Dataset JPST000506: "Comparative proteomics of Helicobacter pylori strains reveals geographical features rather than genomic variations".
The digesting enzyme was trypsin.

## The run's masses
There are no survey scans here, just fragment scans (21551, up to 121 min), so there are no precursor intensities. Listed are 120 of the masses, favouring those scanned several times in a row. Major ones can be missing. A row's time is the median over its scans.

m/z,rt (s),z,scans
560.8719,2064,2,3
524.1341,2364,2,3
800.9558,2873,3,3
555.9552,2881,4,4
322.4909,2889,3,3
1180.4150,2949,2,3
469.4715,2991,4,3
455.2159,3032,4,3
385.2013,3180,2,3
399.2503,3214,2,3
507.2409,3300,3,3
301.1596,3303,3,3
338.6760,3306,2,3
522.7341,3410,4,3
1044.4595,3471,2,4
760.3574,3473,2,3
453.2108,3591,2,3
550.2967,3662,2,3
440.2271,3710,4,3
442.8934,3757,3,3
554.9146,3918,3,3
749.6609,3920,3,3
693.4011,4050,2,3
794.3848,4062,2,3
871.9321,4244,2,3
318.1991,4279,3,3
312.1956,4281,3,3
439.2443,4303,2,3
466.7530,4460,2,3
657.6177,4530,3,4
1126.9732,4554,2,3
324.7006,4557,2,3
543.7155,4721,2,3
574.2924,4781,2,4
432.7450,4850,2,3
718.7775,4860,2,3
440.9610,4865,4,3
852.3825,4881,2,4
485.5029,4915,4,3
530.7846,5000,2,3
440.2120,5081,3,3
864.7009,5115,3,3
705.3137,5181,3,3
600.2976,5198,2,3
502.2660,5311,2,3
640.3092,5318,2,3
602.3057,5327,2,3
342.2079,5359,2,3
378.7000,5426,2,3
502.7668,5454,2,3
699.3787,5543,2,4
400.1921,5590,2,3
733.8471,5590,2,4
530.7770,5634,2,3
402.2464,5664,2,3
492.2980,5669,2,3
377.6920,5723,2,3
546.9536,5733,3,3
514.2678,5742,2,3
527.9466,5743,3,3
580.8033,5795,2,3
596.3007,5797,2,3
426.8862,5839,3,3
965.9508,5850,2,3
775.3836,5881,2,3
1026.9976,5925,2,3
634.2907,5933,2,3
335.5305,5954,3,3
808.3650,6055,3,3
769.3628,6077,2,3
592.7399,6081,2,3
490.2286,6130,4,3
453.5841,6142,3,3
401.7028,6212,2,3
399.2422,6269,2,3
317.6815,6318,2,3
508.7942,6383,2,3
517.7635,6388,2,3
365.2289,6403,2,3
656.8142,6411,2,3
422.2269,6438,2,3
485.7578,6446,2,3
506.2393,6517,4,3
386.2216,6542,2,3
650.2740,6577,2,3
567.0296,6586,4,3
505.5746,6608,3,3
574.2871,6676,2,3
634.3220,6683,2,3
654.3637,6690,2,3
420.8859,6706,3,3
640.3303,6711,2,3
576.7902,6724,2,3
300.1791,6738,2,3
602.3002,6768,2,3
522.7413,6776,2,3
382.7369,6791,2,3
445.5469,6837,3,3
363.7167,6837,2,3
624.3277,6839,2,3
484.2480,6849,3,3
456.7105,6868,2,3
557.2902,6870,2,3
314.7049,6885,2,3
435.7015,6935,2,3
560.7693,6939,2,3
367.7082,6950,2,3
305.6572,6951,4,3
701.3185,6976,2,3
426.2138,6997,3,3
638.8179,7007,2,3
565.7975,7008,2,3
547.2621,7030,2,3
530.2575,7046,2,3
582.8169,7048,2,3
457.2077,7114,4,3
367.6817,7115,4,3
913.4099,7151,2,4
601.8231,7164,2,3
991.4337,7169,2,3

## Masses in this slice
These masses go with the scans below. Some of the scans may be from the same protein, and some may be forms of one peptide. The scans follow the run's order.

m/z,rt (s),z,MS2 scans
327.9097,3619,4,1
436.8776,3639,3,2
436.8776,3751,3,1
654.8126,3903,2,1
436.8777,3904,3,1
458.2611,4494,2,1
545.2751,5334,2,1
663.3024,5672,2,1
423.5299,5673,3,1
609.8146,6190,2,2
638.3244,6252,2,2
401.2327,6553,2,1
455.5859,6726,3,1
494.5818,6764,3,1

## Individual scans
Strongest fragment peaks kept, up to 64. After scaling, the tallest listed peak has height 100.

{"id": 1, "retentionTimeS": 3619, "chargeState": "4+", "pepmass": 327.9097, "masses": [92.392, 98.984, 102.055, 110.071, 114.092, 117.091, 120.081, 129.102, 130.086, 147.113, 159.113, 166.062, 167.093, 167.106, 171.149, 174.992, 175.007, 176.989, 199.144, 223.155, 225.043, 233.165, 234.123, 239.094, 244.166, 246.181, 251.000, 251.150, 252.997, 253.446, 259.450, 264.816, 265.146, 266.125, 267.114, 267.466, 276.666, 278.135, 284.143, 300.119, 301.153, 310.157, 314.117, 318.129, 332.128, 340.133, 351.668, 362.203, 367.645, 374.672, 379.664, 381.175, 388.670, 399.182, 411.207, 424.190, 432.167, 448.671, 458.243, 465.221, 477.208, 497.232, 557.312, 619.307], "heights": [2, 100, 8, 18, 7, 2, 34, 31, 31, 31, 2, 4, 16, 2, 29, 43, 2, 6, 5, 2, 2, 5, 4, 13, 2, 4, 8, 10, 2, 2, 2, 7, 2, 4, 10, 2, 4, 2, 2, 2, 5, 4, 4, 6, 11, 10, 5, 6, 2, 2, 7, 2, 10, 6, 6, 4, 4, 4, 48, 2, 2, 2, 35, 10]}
Peptide call: LHESDH(cam)AESVK (low, 55%) or LHESD(cam)HAESVK (very low, 15%) or none of these (very low, 30%)
Protein: Peptide methionine sulfoxide reductase MsrA/MsrB (msrAB, O25011), if the peptide is right
Matched peaks for the first candidate:
y1 +K	147.113
y2 +V	246.181
y8(2+)	465.221
y10(3+) +HE	399.182
b2 +LH	251.150
b6(2+)	388.670
b6(3+)	259.450
b7(2+) +A	424.190
y1-H2O	129.102
y1-NH3	130.086
b6-H2O(2+)	379.664
a2	223.155
imm E	102.055
imm H	110.071

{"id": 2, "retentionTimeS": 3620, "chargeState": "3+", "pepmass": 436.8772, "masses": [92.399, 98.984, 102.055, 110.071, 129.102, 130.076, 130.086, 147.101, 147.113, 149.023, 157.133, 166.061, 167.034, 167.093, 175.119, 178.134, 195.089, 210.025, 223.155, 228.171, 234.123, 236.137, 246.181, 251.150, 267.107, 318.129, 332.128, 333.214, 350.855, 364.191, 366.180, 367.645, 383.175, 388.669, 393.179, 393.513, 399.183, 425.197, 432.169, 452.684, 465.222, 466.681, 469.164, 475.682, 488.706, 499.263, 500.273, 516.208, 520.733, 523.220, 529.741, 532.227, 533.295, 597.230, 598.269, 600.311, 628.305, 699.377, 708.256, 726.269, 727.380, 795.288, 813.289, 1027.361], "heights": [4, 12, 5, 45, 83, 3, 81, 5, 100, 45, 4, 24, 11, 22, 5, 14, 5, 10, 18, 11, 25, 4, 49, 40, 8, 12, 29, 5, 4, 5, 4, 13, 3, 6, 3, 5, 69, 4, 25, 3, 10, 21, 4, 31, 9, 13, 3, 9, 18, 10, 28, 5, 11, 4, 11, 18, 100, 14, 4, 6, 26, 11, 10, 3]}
Peptide call: LHESDH(cam)AESVK (high, 90%)
Protein: Peptide methionine sulfoxide reductase MsrA/MsrB (msrAB, O25011)
Matched peaks:
y1 +K	147.113
y2 +V	246.181
y3 +S	333.214
y5 +AE	533.295
y6 +H(cam)	727.380
y6(2+)	364.191
y8(2+) +SD	465.222
y9(2+) +E	529.741
y10(2+) +H	598.269
y10(3+)	399.183
b2 +LH	251.150
b6(2+)	388.669
b8(2+) +AE	488.706
b9(2+) +S	532.227
y1-H2O	129.102
y1-NH3	130.086
y2-H2O	228.171
y9-H2O(2+)	520.733
b9-H2O(2+)	523.220
a2	223.155
imm E	102.055
imm H	110.071

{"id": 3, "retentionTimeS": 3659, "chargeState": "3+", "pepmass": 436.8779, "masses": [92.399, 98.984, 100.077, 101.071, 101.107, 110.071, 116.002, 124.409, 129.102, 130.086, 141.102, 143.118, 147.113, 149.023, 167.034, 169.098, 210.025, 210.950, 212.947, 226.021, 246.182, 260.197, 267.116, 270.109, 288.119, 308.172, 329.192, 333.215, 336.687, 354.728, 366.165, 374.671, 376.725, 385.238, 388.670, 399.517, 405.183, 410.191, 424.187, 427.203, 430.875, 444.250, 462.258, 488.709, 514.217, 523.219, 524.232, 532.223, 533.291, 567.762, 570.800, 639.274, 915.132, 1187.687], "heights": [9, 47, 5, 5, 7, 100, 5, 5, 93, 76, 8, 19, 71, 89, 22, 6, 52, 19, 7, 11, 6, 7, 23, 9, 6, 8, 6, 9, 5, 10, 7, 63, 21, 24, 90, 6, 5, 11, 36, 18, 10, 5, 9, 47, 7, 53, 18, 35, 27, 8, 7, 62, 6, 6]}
The same precursor as scan 2. A modification may sit on another residue here, which would move the fragments between the two sites. Shared peaks include scan 2's b6(2+), b8(2+), b9(2+), y1, y2, y3 and y5.
Peptide call: (cam)-LHESDHAESVK (moderate, 70%) or none of these (very low, 30%)
Protein: Peptide methionine sulfoxide reductase MsrA/MsrB (msrAB, O25011), if the peptide is right
Matched peaks:
y1 +K	147.113
y2 +V	246.182
y3 +S	333.215
y4 +E	462.258
y5 +A	533.291
b2 +(cam)-LH	308.172
b5 +ESD	639.274
b6(2+) +H	388.670
b7(2+) +A	424.187
b8(2+) +E	488.709
b9(2+) +S	532.223
y1-H2O	129.102
y1-NH3	130.086
y4-H2O	444.250
b9-H2O(2+)	523.219
a1	143.118
parent-H2O(3+)	430.875
int(AES-H2O)	270.109
int(AES)	288.119
imm K	101.107
imm H	110.071

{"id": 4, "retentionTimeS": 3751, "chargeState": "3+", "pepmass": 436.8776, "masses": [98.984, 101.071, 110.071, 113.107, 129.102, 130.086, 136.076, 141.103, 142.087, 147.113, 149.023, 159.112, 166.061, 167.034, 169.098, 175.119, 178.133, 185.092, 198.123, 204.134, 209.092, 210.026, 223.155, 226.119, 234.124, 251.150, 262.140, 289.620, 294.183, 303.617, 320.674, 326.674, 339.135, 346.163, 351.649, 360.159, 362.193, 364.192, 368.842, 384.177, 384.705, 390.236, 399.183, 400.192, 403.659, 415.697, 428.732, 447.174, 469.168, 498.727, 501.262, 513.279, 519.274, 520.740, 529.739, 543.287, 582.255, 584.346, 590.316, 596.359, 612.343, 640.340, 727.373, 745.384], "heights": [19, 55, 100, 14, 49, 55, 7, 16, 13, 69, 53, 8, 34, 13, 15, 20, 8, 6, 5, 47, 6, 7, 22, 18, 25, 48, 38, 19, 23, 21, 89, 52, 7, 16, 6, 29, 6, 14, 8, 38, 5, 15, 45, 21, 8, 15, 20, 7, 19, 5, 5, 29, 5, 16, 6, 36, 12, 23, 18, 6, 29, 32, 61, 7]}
Peptide call: LHESDHAE(cam)SVK (very low, 35%) or none of these (moderate, 65%)
Protein: Peptide methionine sulfoxide reductase MsrA/MsrB (msrAB, O25011), if the peptide is right
Matched peaks:
y1 +K	147.113
y4 +E(cam)SV	519.274
y5 +A	590.316
y6 +H	727.373
y6(2+)	364.192
y9(2+) +ESD	529.739
y10(3+) +H	399.183
b2 +LH	251.150
b5 +ESD	582.255
b6(2+) +H	360.159
y1-H2O	129.102
y1-NH3	130.086
y4-H2O	501.262
y9-H2O(2+)	520.740
a2	223.155
int(HESD)	469.168
imm H	110.071

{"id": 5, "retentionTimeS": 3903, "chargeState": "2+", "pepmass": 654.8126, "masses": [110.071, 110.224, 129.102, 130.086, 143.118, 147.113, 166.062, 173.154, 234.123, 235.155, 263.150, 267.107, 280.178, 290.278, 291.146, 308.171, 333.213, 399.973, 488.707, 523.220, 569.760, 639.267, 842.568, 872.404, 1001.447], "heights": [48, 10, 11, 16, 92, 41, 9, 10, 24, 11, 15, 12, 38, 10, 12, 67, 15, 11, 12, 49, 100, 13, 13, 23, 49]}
Same neutral mass as scan 2, in a different charge state, but 5 min later. A modification may sit on another residue here, which would move the fragments between the two sites. Shared peaks include scan 2's b8(2+), y1 and y3.
Peptide call: (cam)-LHESDHAESVK (moderate, 70%) or LH(cam)ESDHAESVK (very low, 10%) or none of these (very low, 20%)
Protein: Peptide methionine sulfoxide reductase MsrA/MsrB (msrAB, O25011), if the peptide is right
Matched peaks for the first candidate:
y1 +K	147.113
y3 +SV	333.213
y8	872.404
y9 +E	1001.447
y10(2+) +H	569.760
b2 +(cam)-LH	308.171
b5 +ESD	639.267
b8(2+) +HAE	488.707
y1-H2O	129.102
y1-NH3	130.086
b9-H2O(2+)	523.220
a1	143.118
a2	280.178
int(HE)	267.107
imm H	110.071

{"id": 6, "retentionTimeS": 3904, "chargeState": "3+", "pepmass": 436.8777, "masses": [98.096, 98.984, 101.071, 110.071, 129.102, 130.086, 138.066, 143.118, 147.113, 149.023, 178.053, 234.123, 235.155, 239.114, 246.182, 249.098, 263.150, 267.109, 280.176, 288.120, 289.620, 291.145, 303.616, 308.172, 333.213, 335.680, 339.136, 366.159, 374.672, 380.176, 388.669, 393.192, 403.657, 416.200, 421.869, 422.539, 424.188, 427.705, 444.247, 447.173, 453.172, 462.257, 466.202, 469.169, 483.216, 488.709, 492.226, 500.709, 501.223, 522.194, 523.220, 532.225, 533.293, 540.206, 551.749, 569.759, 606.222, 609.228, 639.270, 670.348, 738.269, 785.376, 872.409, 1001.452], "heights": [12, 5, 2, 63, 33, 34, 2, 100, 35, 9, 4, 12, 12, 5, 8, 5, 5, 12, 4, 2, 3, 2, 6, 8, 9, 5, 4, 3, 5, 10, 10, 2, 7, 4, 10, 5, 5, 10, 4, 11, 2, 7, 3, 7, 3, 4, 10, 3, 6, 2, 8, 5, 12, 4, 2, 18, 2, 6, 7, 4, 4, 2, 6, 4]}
The same precursor as scan 2, but 5 min later. A modification may sit on another residue here, which would move the fragments between the two sites. Shared peaks include that scan's b6(2+), b8(2+), b9(2+), y1, y2, y3 and y5.
Peptide call: (cam)-LHESDHAESVK (high, 85%) or none of these (very low, 15%)
Protein: Peptide methionine sulfoxide reductase MsrA/MsrB (msrAB, O25011)
Matched peaks:
y1 +K	147.113
y2 +V	246.182
y3 +S	333.213
y4 +E	462.257
y5 +A	533.293
y6 +H	670.348
y6(2+)	335.680
y7 +D	785.376
y7(2+)	393.192
y8 +S	872.409
y9 +E	1001.452
y10(2+) +H	569.759
y10(3+)	380.176
b2 +(cam)-LH	308.172
b5 +ESD	639.270
b6(2+) +H	388.669
b7(2+) +A	424.188
b8(2+) +E	488.709
b9(2+) +S	532.225
y1-H2O	129.102
y1-NH3	130.086
y4-H2O	444.247
y8-H2O(2+)	427.705
y9-H2O(2+)	492.226
b9-H2O(2+)	523.220
a1	143.118
a2	280.176
int(HE-CO)	239.114
int(HE-H2O)	249.098
int(HE)	267.109
int(AES)	288.120
int(DHAE)	453.172
int(HESD)	469.169
imm H	110.071

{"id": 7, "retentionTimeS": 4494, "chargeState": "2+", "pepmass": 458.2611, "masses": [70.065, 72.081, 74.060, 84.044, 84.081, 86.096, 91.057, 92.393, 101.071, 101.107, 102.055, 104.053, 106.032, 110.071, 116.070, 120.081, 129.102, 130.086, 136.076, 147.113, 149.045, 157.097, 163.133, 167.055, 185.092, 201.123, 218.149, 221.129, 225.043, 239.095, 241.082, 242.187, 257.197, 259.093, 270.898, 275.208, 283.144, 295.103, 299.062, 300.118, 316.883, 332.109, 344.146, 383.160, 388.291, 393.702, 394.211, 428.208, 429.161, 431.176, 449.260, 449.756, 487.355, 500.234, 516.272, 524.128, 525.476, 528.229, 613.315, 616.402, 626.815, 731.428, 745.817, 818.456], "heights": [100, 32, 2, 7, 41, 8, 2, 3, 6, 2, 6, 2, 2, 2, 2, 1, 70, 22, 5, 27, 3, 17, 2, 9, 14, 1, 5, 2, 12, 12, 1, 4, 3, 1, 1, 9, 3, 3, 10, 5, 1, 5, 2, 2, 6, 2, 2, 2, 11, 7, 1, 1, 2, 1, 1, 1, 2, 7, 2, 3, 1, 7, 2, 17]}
Peptide call: PSDEVLKK (very high, 99%)
Protein: Peptide methionine sulfoxide reductase MsrA/MsrB (msrAB, O25011)
Matched peaks:
y1 +K	147.113
y2 +K	275.208
y3 +L	388.291
y4 +V	487.355
y5 +E	616.402
y6 +D	731.428
y7 +S	818.456
b2 +PS	185.092
b3 +D	300.118
b4 +E	429.161
b5 +V	528.229
y1-H2O	129.102
y1-NH3	130.086
y2-H2O	257.197
a2	157.097
a5	500.234
int(LK)	242.187
int(SDE)	332.109
int(DEV)	344.146
int(SDEV)	431.176
imm P	70.065
imm V	72.081
imm E-H2O	84.044
imm K-NH3	84.081
imm L/I	86.096
imm K	101.107
imm E	102.055

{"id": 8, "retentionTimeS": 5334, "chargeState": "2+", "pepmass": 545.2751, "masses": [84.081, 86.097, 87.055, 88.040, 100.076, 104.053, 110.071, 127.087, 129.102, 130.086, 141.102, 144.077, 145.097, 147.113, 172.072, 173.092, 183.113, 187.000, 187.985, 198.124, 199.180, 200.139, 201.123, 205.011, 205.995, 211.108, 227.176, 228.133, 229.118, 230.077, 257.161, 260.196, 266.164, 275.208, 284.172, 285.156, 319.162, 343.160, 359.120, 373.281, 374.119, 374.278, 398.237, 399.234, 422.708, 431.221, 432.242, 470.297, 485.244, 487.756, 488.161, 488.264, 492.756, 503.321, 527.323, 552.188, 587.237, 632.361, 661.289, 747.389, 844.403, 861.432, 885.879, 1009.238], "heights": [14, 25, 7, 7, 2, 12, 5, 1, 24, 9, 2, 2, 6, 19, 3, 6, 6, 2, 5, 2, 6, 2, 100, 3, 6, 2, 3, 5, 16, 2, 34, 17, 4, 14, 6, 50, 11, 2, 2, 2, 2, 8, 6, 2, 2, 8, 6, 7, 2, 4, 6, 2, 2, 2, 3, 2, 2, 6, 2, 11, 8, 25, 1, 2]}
Peptide call: DLNDEEVKK (very high, 99%)
Protein: Anthranilate phosphoribosyltransferase (trpD, P56737)
Matched peaks:
y1 +K	147.113
y2 +K	275.208
y3 +V	374.278
y4 +E	503.321
y5 +E	632.361
y6 +D	747.389
y7 +N	861.432
y7(2+)	431.221
y8(2+) +L	487.756
b2 +DL	229.118
b3 +N	343.160
b5 +DE	587.237
y1-H2O	129.102
y1-NH3	130.086
y7-NH3	844.403
y7-NH3(2+)	422.708
b2-H2O	211.108
a1	88.040
a2	201.123
int(LN-CO)	200.139
int(LN)	228.133
int(ND)	230.077
int(NDE)	359.120
int(DEE)	374.119
int(NDEE)	488.161
imm K-NH3	84.081
imm L/I	86.097
imm N	87.055

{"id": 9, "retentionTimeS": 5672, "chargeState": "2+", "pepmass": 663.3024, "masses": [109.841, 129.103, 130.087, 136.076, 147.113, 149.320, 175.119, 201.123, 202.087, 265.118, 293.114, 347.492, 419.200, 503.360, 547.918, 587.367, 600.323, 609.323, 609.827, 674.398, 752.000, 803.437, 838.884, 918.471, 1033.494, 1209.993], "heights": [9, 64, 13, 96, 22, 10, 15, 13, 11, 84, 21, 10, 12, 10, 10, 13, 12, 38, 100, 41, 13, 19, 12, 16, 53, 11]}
Peptide call: no peptide assigned

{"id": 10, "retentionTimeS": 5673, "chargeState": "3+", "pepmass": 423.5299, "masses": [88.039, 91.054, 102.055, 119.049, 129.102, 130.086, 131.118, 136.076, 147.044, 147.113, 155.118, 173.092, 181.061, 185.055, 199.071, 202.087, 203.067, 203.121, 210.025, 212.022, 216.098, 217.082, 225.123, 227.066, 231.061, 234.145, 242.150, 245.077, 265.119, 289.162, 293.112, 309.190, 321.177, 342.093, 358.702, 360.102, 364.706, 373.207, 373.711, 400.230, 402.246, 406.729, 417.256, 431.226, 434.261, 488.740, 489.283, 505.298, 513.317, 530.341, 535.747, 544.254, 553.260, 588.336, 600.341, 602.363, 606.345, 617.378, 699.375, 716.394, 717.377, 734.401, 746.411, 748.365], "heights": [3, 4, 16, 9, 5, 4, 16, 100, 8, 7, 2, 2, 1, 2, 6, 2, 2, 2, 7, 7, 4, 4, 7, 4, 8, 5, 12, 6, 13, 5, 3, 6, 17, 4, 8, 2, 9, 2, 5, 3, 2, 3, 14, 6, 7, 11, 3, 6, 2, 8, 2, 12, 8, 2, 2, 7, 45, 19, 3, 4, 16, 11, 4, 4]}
Peptide call: YEDDESLNRK (very high, 99%)
Protein: Peptide methionine sulfoxide reductase MsrA/MsrB (msrAB, O25011)
Matched peaks:
y1 +K	147.113
y3 +NR	417.256
y4 +L	530.341
y5 +S	617.378
y5(2+)	309.190
y6 +E	746.411
y6(2+)	373.711
y7(2+) +D	431.226
y8(2+) +D	488.740
y9(2+) +E	553.260
b2 +YE	293.112
y1-H2O	129.102
y1-NH3	130.086
y3-NH3	400.230
y4-NH3	513.317
y5-NH3	600.341
y6-H2O(2+)	364.706
y9-H2O(2+)	544.254
a2	265.119
int(ES-H2O)	199.071
int(DD-CO)	203.067
int(ES)	217.082
int(ED-H2O)	227.066
int(DD)	231.061
int(ED)	245.077
int(EDD-H2O)	342.093
int(EDD)	360.102
imm D	88.039
imm E	102.055
imm Y	136.076

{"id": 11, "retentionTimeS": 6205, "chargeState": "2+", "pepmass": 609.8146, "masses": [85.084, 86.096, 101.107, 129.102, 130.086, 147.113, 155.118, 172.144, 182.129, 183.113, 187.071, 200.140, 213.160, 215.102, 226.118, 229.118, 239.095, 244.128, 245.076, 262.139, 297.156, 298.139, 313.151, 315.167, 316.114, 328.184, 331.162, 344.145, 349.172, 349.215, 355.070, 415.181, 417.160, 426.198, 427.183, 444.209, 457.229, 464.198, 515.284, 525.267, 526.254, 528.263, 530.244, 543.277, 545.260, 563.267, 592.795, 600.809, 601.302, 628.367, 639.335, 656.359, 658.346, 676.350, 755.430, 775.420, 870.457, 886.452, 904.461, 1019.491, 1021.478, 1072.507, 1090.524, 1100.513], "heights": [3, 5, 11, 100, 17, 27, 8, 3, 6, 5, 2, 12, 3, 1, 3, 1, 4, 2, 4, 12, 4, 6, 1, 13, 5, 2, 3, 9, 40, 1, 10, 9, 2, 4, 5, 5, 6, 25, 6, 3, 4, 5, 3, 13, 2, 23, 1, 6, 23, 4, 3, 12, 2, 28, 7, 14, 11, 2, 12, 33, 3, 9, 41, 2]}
Peptide call: KADEVIVDSDK (very high, 99%)
Protein: a variant or close relative of Peptide methionine sulfoxide reductase MsrA/MsrB (msrAB, O25011)
Matched peaks:
y1 +K	147.113
y2 +D	262.139
y3 +S	349.172
y4 +D	464.198
y5 +V	563.267
y6 +I	676.350
y7 +V	775.420
y8 +E	904.461
y9 +D	1019.491
y10 +A	1090.524
b2 +KA	200.140
b3 +D	315.167
b4 +E	444.209
b5 +V	543.277
b6 +I	656.359
b7 +V	755.430
b8 +D	870.457
b10 +SD	1072.507
y1-H2O	129.102
y1-NH3	130.086
y2-H2O	244.128
y3-H2O	331.162
y5-H2O	545.260
y6-H2O	658.346
y8-H2O	886.452
b2-H2O	182.129
b2-NH3	183.113
b3-H2O	297.156
b3-NH3	298.139
b4-H2O	426.198
b4-NH3	427.183
b5-H2O	525.267
b5-NH3	526.254
b6-NH3	639.335
a1	101.107
a2	172.144
a5	515.284
a6	628.367
parent-H2O(2+)	600.809
parent-NH3(2+)	601.302
int(AD)	187.071
int(VI)	213.160
int(VD)	215.102
int(EV)	229.118
int(DE)	245.076
int(ADE)	316.114
int(IVD)	328.184
int(DEV)	344.145
int(ADEV)	415.181
int(VDSD)	417.160
int(DEVI)	457.229
imm L/I	86.096

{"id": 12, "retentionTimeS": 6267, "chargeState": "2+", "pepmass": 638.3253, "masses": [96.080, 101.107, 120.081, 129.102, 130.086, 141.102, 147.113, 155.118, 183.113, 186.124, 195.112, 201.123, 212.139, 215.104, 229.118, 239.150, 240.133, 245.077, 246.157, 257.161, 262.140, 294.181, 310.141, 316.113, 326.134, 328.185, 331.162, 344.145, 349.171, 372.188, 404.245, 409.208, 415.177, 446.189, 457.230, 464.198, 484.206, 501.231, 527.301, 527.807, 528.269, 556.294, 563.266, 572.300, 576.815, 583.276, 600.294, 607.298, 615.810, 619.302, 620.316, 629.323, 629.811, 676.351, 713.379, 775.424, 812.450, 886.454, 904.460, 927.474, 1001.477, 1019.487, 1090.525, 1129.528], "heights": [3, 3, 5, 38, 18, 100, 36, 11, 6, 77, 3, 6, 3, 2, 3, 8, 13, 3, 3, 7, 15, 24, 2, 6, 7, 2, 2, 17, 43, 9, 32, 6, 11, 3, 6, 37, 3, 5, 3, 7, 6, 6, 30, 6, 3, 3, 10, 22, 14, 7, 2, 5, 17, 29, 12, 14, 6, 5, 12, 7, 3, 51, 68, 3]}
Against scan 11, this peptide measures about 57.02 Da heavier. The peaks in common include that scan's y3, y4, y5, y6, y7, y8, y9 and y10. Moved by the same mass: that scan's b2 to 257.161, b3 to 372.188, b4 to 501.231, b5 to 600.294, b6 to 713.379.
Peptide call: (cam)-KADEVIVDSDK (moderate, 75%) or K(cam)ADEVIVDSDK (very low, 15%)
Protein: a variant or close relative of Peptide methionine sulfoxide reductase MsrA/MsrB (msrAB, O25011)
Matched peaks for the first candidate:
y1 +K	147.113
y2 +D	262.140
y3 +S	349.171
y4 +D	464.198
y5 +V	563.266
y6 +I	676.351
y7 +V	775.424
y8 +E	904.460
y9 +D	1019.487
y10 +A	1090.525
b1 +(cam)-K	186.124
b2 +A	257.161
b3 +D	372.188
b4 +E	501.231
b5 +V	600.294
b6 +I	713.379
b7 +V	812.450
b8 +D	927.474
b10 +SD	1129.528
y1-H2O	129.102
y1-NH3	130.086
y3-H2O	331.162
y4-H2O	446.189
y8-H2O	886.454
y9-H2O	1001.477
b2-H2O	239.150
b2-NH3	240.133
b4-NH3	484.206
b5-NH3	583.276
a5	572.300
parent-H2O(2+)	629.323
parent-NH3(2+)	629.811
int(EV-CO)	201.123
int(VD)	215.104
int(EV)	229.118
int(DE)	245.077
int(ADE)	316.113
int(DEV-H2O)	326.134
int(IVD)	328.185
int(DEV)	344.145
int(DEVI)	457.230
imm K	101.107

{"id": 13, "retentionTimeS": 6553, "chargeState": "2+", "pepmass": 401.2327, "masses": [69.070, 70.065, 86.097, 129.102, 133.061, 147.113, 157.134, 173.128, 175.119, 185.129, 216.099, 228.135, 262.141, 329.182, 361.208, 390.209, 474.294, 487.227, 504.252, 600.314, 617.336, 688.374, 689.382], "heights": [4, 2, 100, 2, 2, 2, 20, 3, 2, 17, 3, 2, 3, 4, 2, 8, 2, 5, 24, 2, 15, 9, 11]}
Peptide call: IAINGTGR (very high, 99%)
Protein: Type I glyceraldehyde-3-phosphate dehydrogenase (BB451_04040, A0AB73QEW8)
Matched peaks:
y1 +R	175.119
y4 +GTG	390.209
y5 +N	504.252
y6 +I	617.336
y7 +A	688.374
b2 +IA	185.129
y5-NH3	487.227
y6-NH3	600.314
a2	157.134
int(GTG)	216.099
int(IN)	228.135
imm L/I	86.097
Probably mixed in: ISQLVDK [z=2] - y1 147.113, y2 262.141, b3 329.182, y3 361.208, y4 474.294, y6 689.382

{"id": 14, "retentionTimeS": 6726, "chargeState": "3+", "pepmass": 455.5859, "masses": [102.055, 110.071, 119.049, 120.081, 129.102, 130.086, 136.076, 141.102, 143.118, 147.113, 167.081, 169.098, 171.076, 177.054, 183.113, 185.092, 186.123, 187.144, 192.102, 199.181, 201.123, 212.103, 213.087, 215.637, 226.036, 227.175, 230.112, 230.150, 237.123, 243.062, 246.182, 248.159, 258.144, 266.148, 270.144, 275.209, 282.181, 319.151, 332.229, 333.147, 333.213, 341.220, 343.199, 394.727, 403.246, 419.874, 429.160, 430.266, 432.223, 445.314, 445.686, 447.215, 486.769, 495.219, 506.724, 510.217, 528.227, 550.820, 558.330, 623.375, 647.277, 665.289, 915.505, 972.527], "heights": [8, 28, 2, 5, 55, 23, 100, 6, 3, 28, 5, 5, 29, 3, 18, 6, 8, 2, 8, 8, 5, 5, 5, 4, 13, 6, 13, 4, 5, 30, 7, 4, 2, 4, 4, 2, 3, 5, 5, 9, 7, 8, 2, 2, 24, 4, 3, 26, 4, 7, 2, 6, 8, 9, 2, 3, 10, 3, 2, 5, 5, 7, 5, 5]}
Peptide call: YTKPSDEVLK(cam)K (moderate, 70%) or none of these (very low, 30%)
Protein: Peptide methionine sulfoxide reductase MsrA/MsrB (msrAB, O25011), if the peptide is right
Matched peaks:
y1 +K	147.113
y2 +K(cam)	332.229
y3 +L	445.314
y6(2+) +DEV	394.727
y8 +PS	972.527
y8(2+)	486.769
y9(2+) +K	550.820
y1-H2O	129.102
y1-NH3	130.086
a2	237.123
int(PSDE)	429.160
int(PSDEV)	528.227
imm E	102.055
imm Y	136.076

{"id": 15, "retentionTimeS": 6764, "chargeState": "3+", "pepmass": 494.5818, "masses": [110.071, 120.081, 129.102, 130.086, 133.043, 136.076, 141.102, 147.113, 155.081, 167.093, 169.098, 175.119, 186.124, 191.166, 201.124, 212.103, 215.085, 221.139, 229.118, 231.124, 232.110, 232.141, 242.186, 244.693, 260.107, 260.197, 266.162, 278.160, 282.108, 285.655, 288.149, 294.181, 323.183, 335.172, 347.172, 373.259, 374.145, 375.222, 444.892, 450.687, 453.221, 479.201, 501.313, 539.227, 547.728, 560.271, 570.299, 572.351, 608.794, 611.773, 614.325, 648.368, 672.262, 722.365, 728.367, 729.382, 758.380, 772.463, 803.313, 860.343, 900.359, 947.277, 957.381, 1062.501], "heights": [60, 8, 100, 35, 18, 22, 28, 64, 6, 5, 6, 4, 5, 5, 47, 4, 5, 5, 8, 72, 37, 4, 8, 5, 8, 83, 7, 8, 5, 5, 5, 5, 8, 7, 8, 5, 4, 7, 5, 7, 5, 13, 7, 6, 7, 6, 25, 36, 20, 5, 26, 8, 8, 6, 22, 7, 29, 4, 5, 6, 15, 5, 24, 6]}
Peptide call: KHPGGYC(cam)H(cam)IDLK (low, 55%) or (cam)-KHPGGYC(cam)HIDLK (very low, 10%) or K(cam)HPGGYC(cam)HIDLK (very low, 5%) or none of these (very low, 30%)
Protein: a variant or close relative of Peptide methionine sulfoxide reductase MsrA/MsrB (msrAB, O25011), if the peptide is right
Matched peaks for the first candidate:
y1 +K	147.113
y2 +L	260.197
y3 +D	375.222
y8	1062.501
y9(2+) +G	560.271
y10(2+) +P	608.794
b2 +KH	266.162
b10(2+)	611.773
y1-H2O	129.102
y1-NH3	130.086
y2-H2O	242.186
int(PGG)	212.103
imm H	110.071
imm C(cam)	133.043
imm Y	136.076

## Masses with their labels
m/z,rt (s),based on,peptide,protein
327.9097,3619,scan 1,LHESDH(cam)AESVK (uncertain),"msrAB, if the peptide is right"
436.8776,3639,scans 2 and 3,LHESDH(cam)AESVK,msrAB
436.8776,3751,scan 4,LHESDHAE(cam)SVK (only a guess),"msrAB, if the peptide is right"
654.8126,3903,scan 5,(cam)-LHESDHAESVK (uncertain),"msrAB, if the peptide is right"
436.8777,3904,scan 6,(cam)-LHESDHAESVK,msrAB
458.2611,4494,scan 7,PSDEVLKK,msrAB
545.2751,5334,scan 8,DLNDEEVKK,trpD
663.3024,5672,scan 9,unassigned,-
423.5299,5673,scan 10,YEDDESLNRK,msrAB
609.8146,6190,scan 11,KADEVIVDSDK,a variant or close relative of msrAB
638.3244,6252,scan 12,(cam)-KADEVIVDSDK (site uncertain),a variant or close relative of msrAB
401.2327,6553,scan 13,IAINGTGR,Type I glyceraldehyde-3-phosphate dehydrogenase (A0AB73QEW8)
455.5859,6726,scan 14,YTKPSDEVLK(cam)K (uncertain),"msrAB, if the peptide is right"
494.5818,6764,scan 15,KHPGGYC(cam)H(cam)IDLK (uncertain),"a variant or close relative of msrAB, if the peptide is right"

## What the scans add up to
- Scans 2, 6, 7, 10, 11 and 12: 4 peptides of Peptide methionine sulfoxide reductase MsrA/MsrB (msrAB, O25011) or of its close relatives. Scans 1, 3, 4, 5, 14 and 15 may belong here too.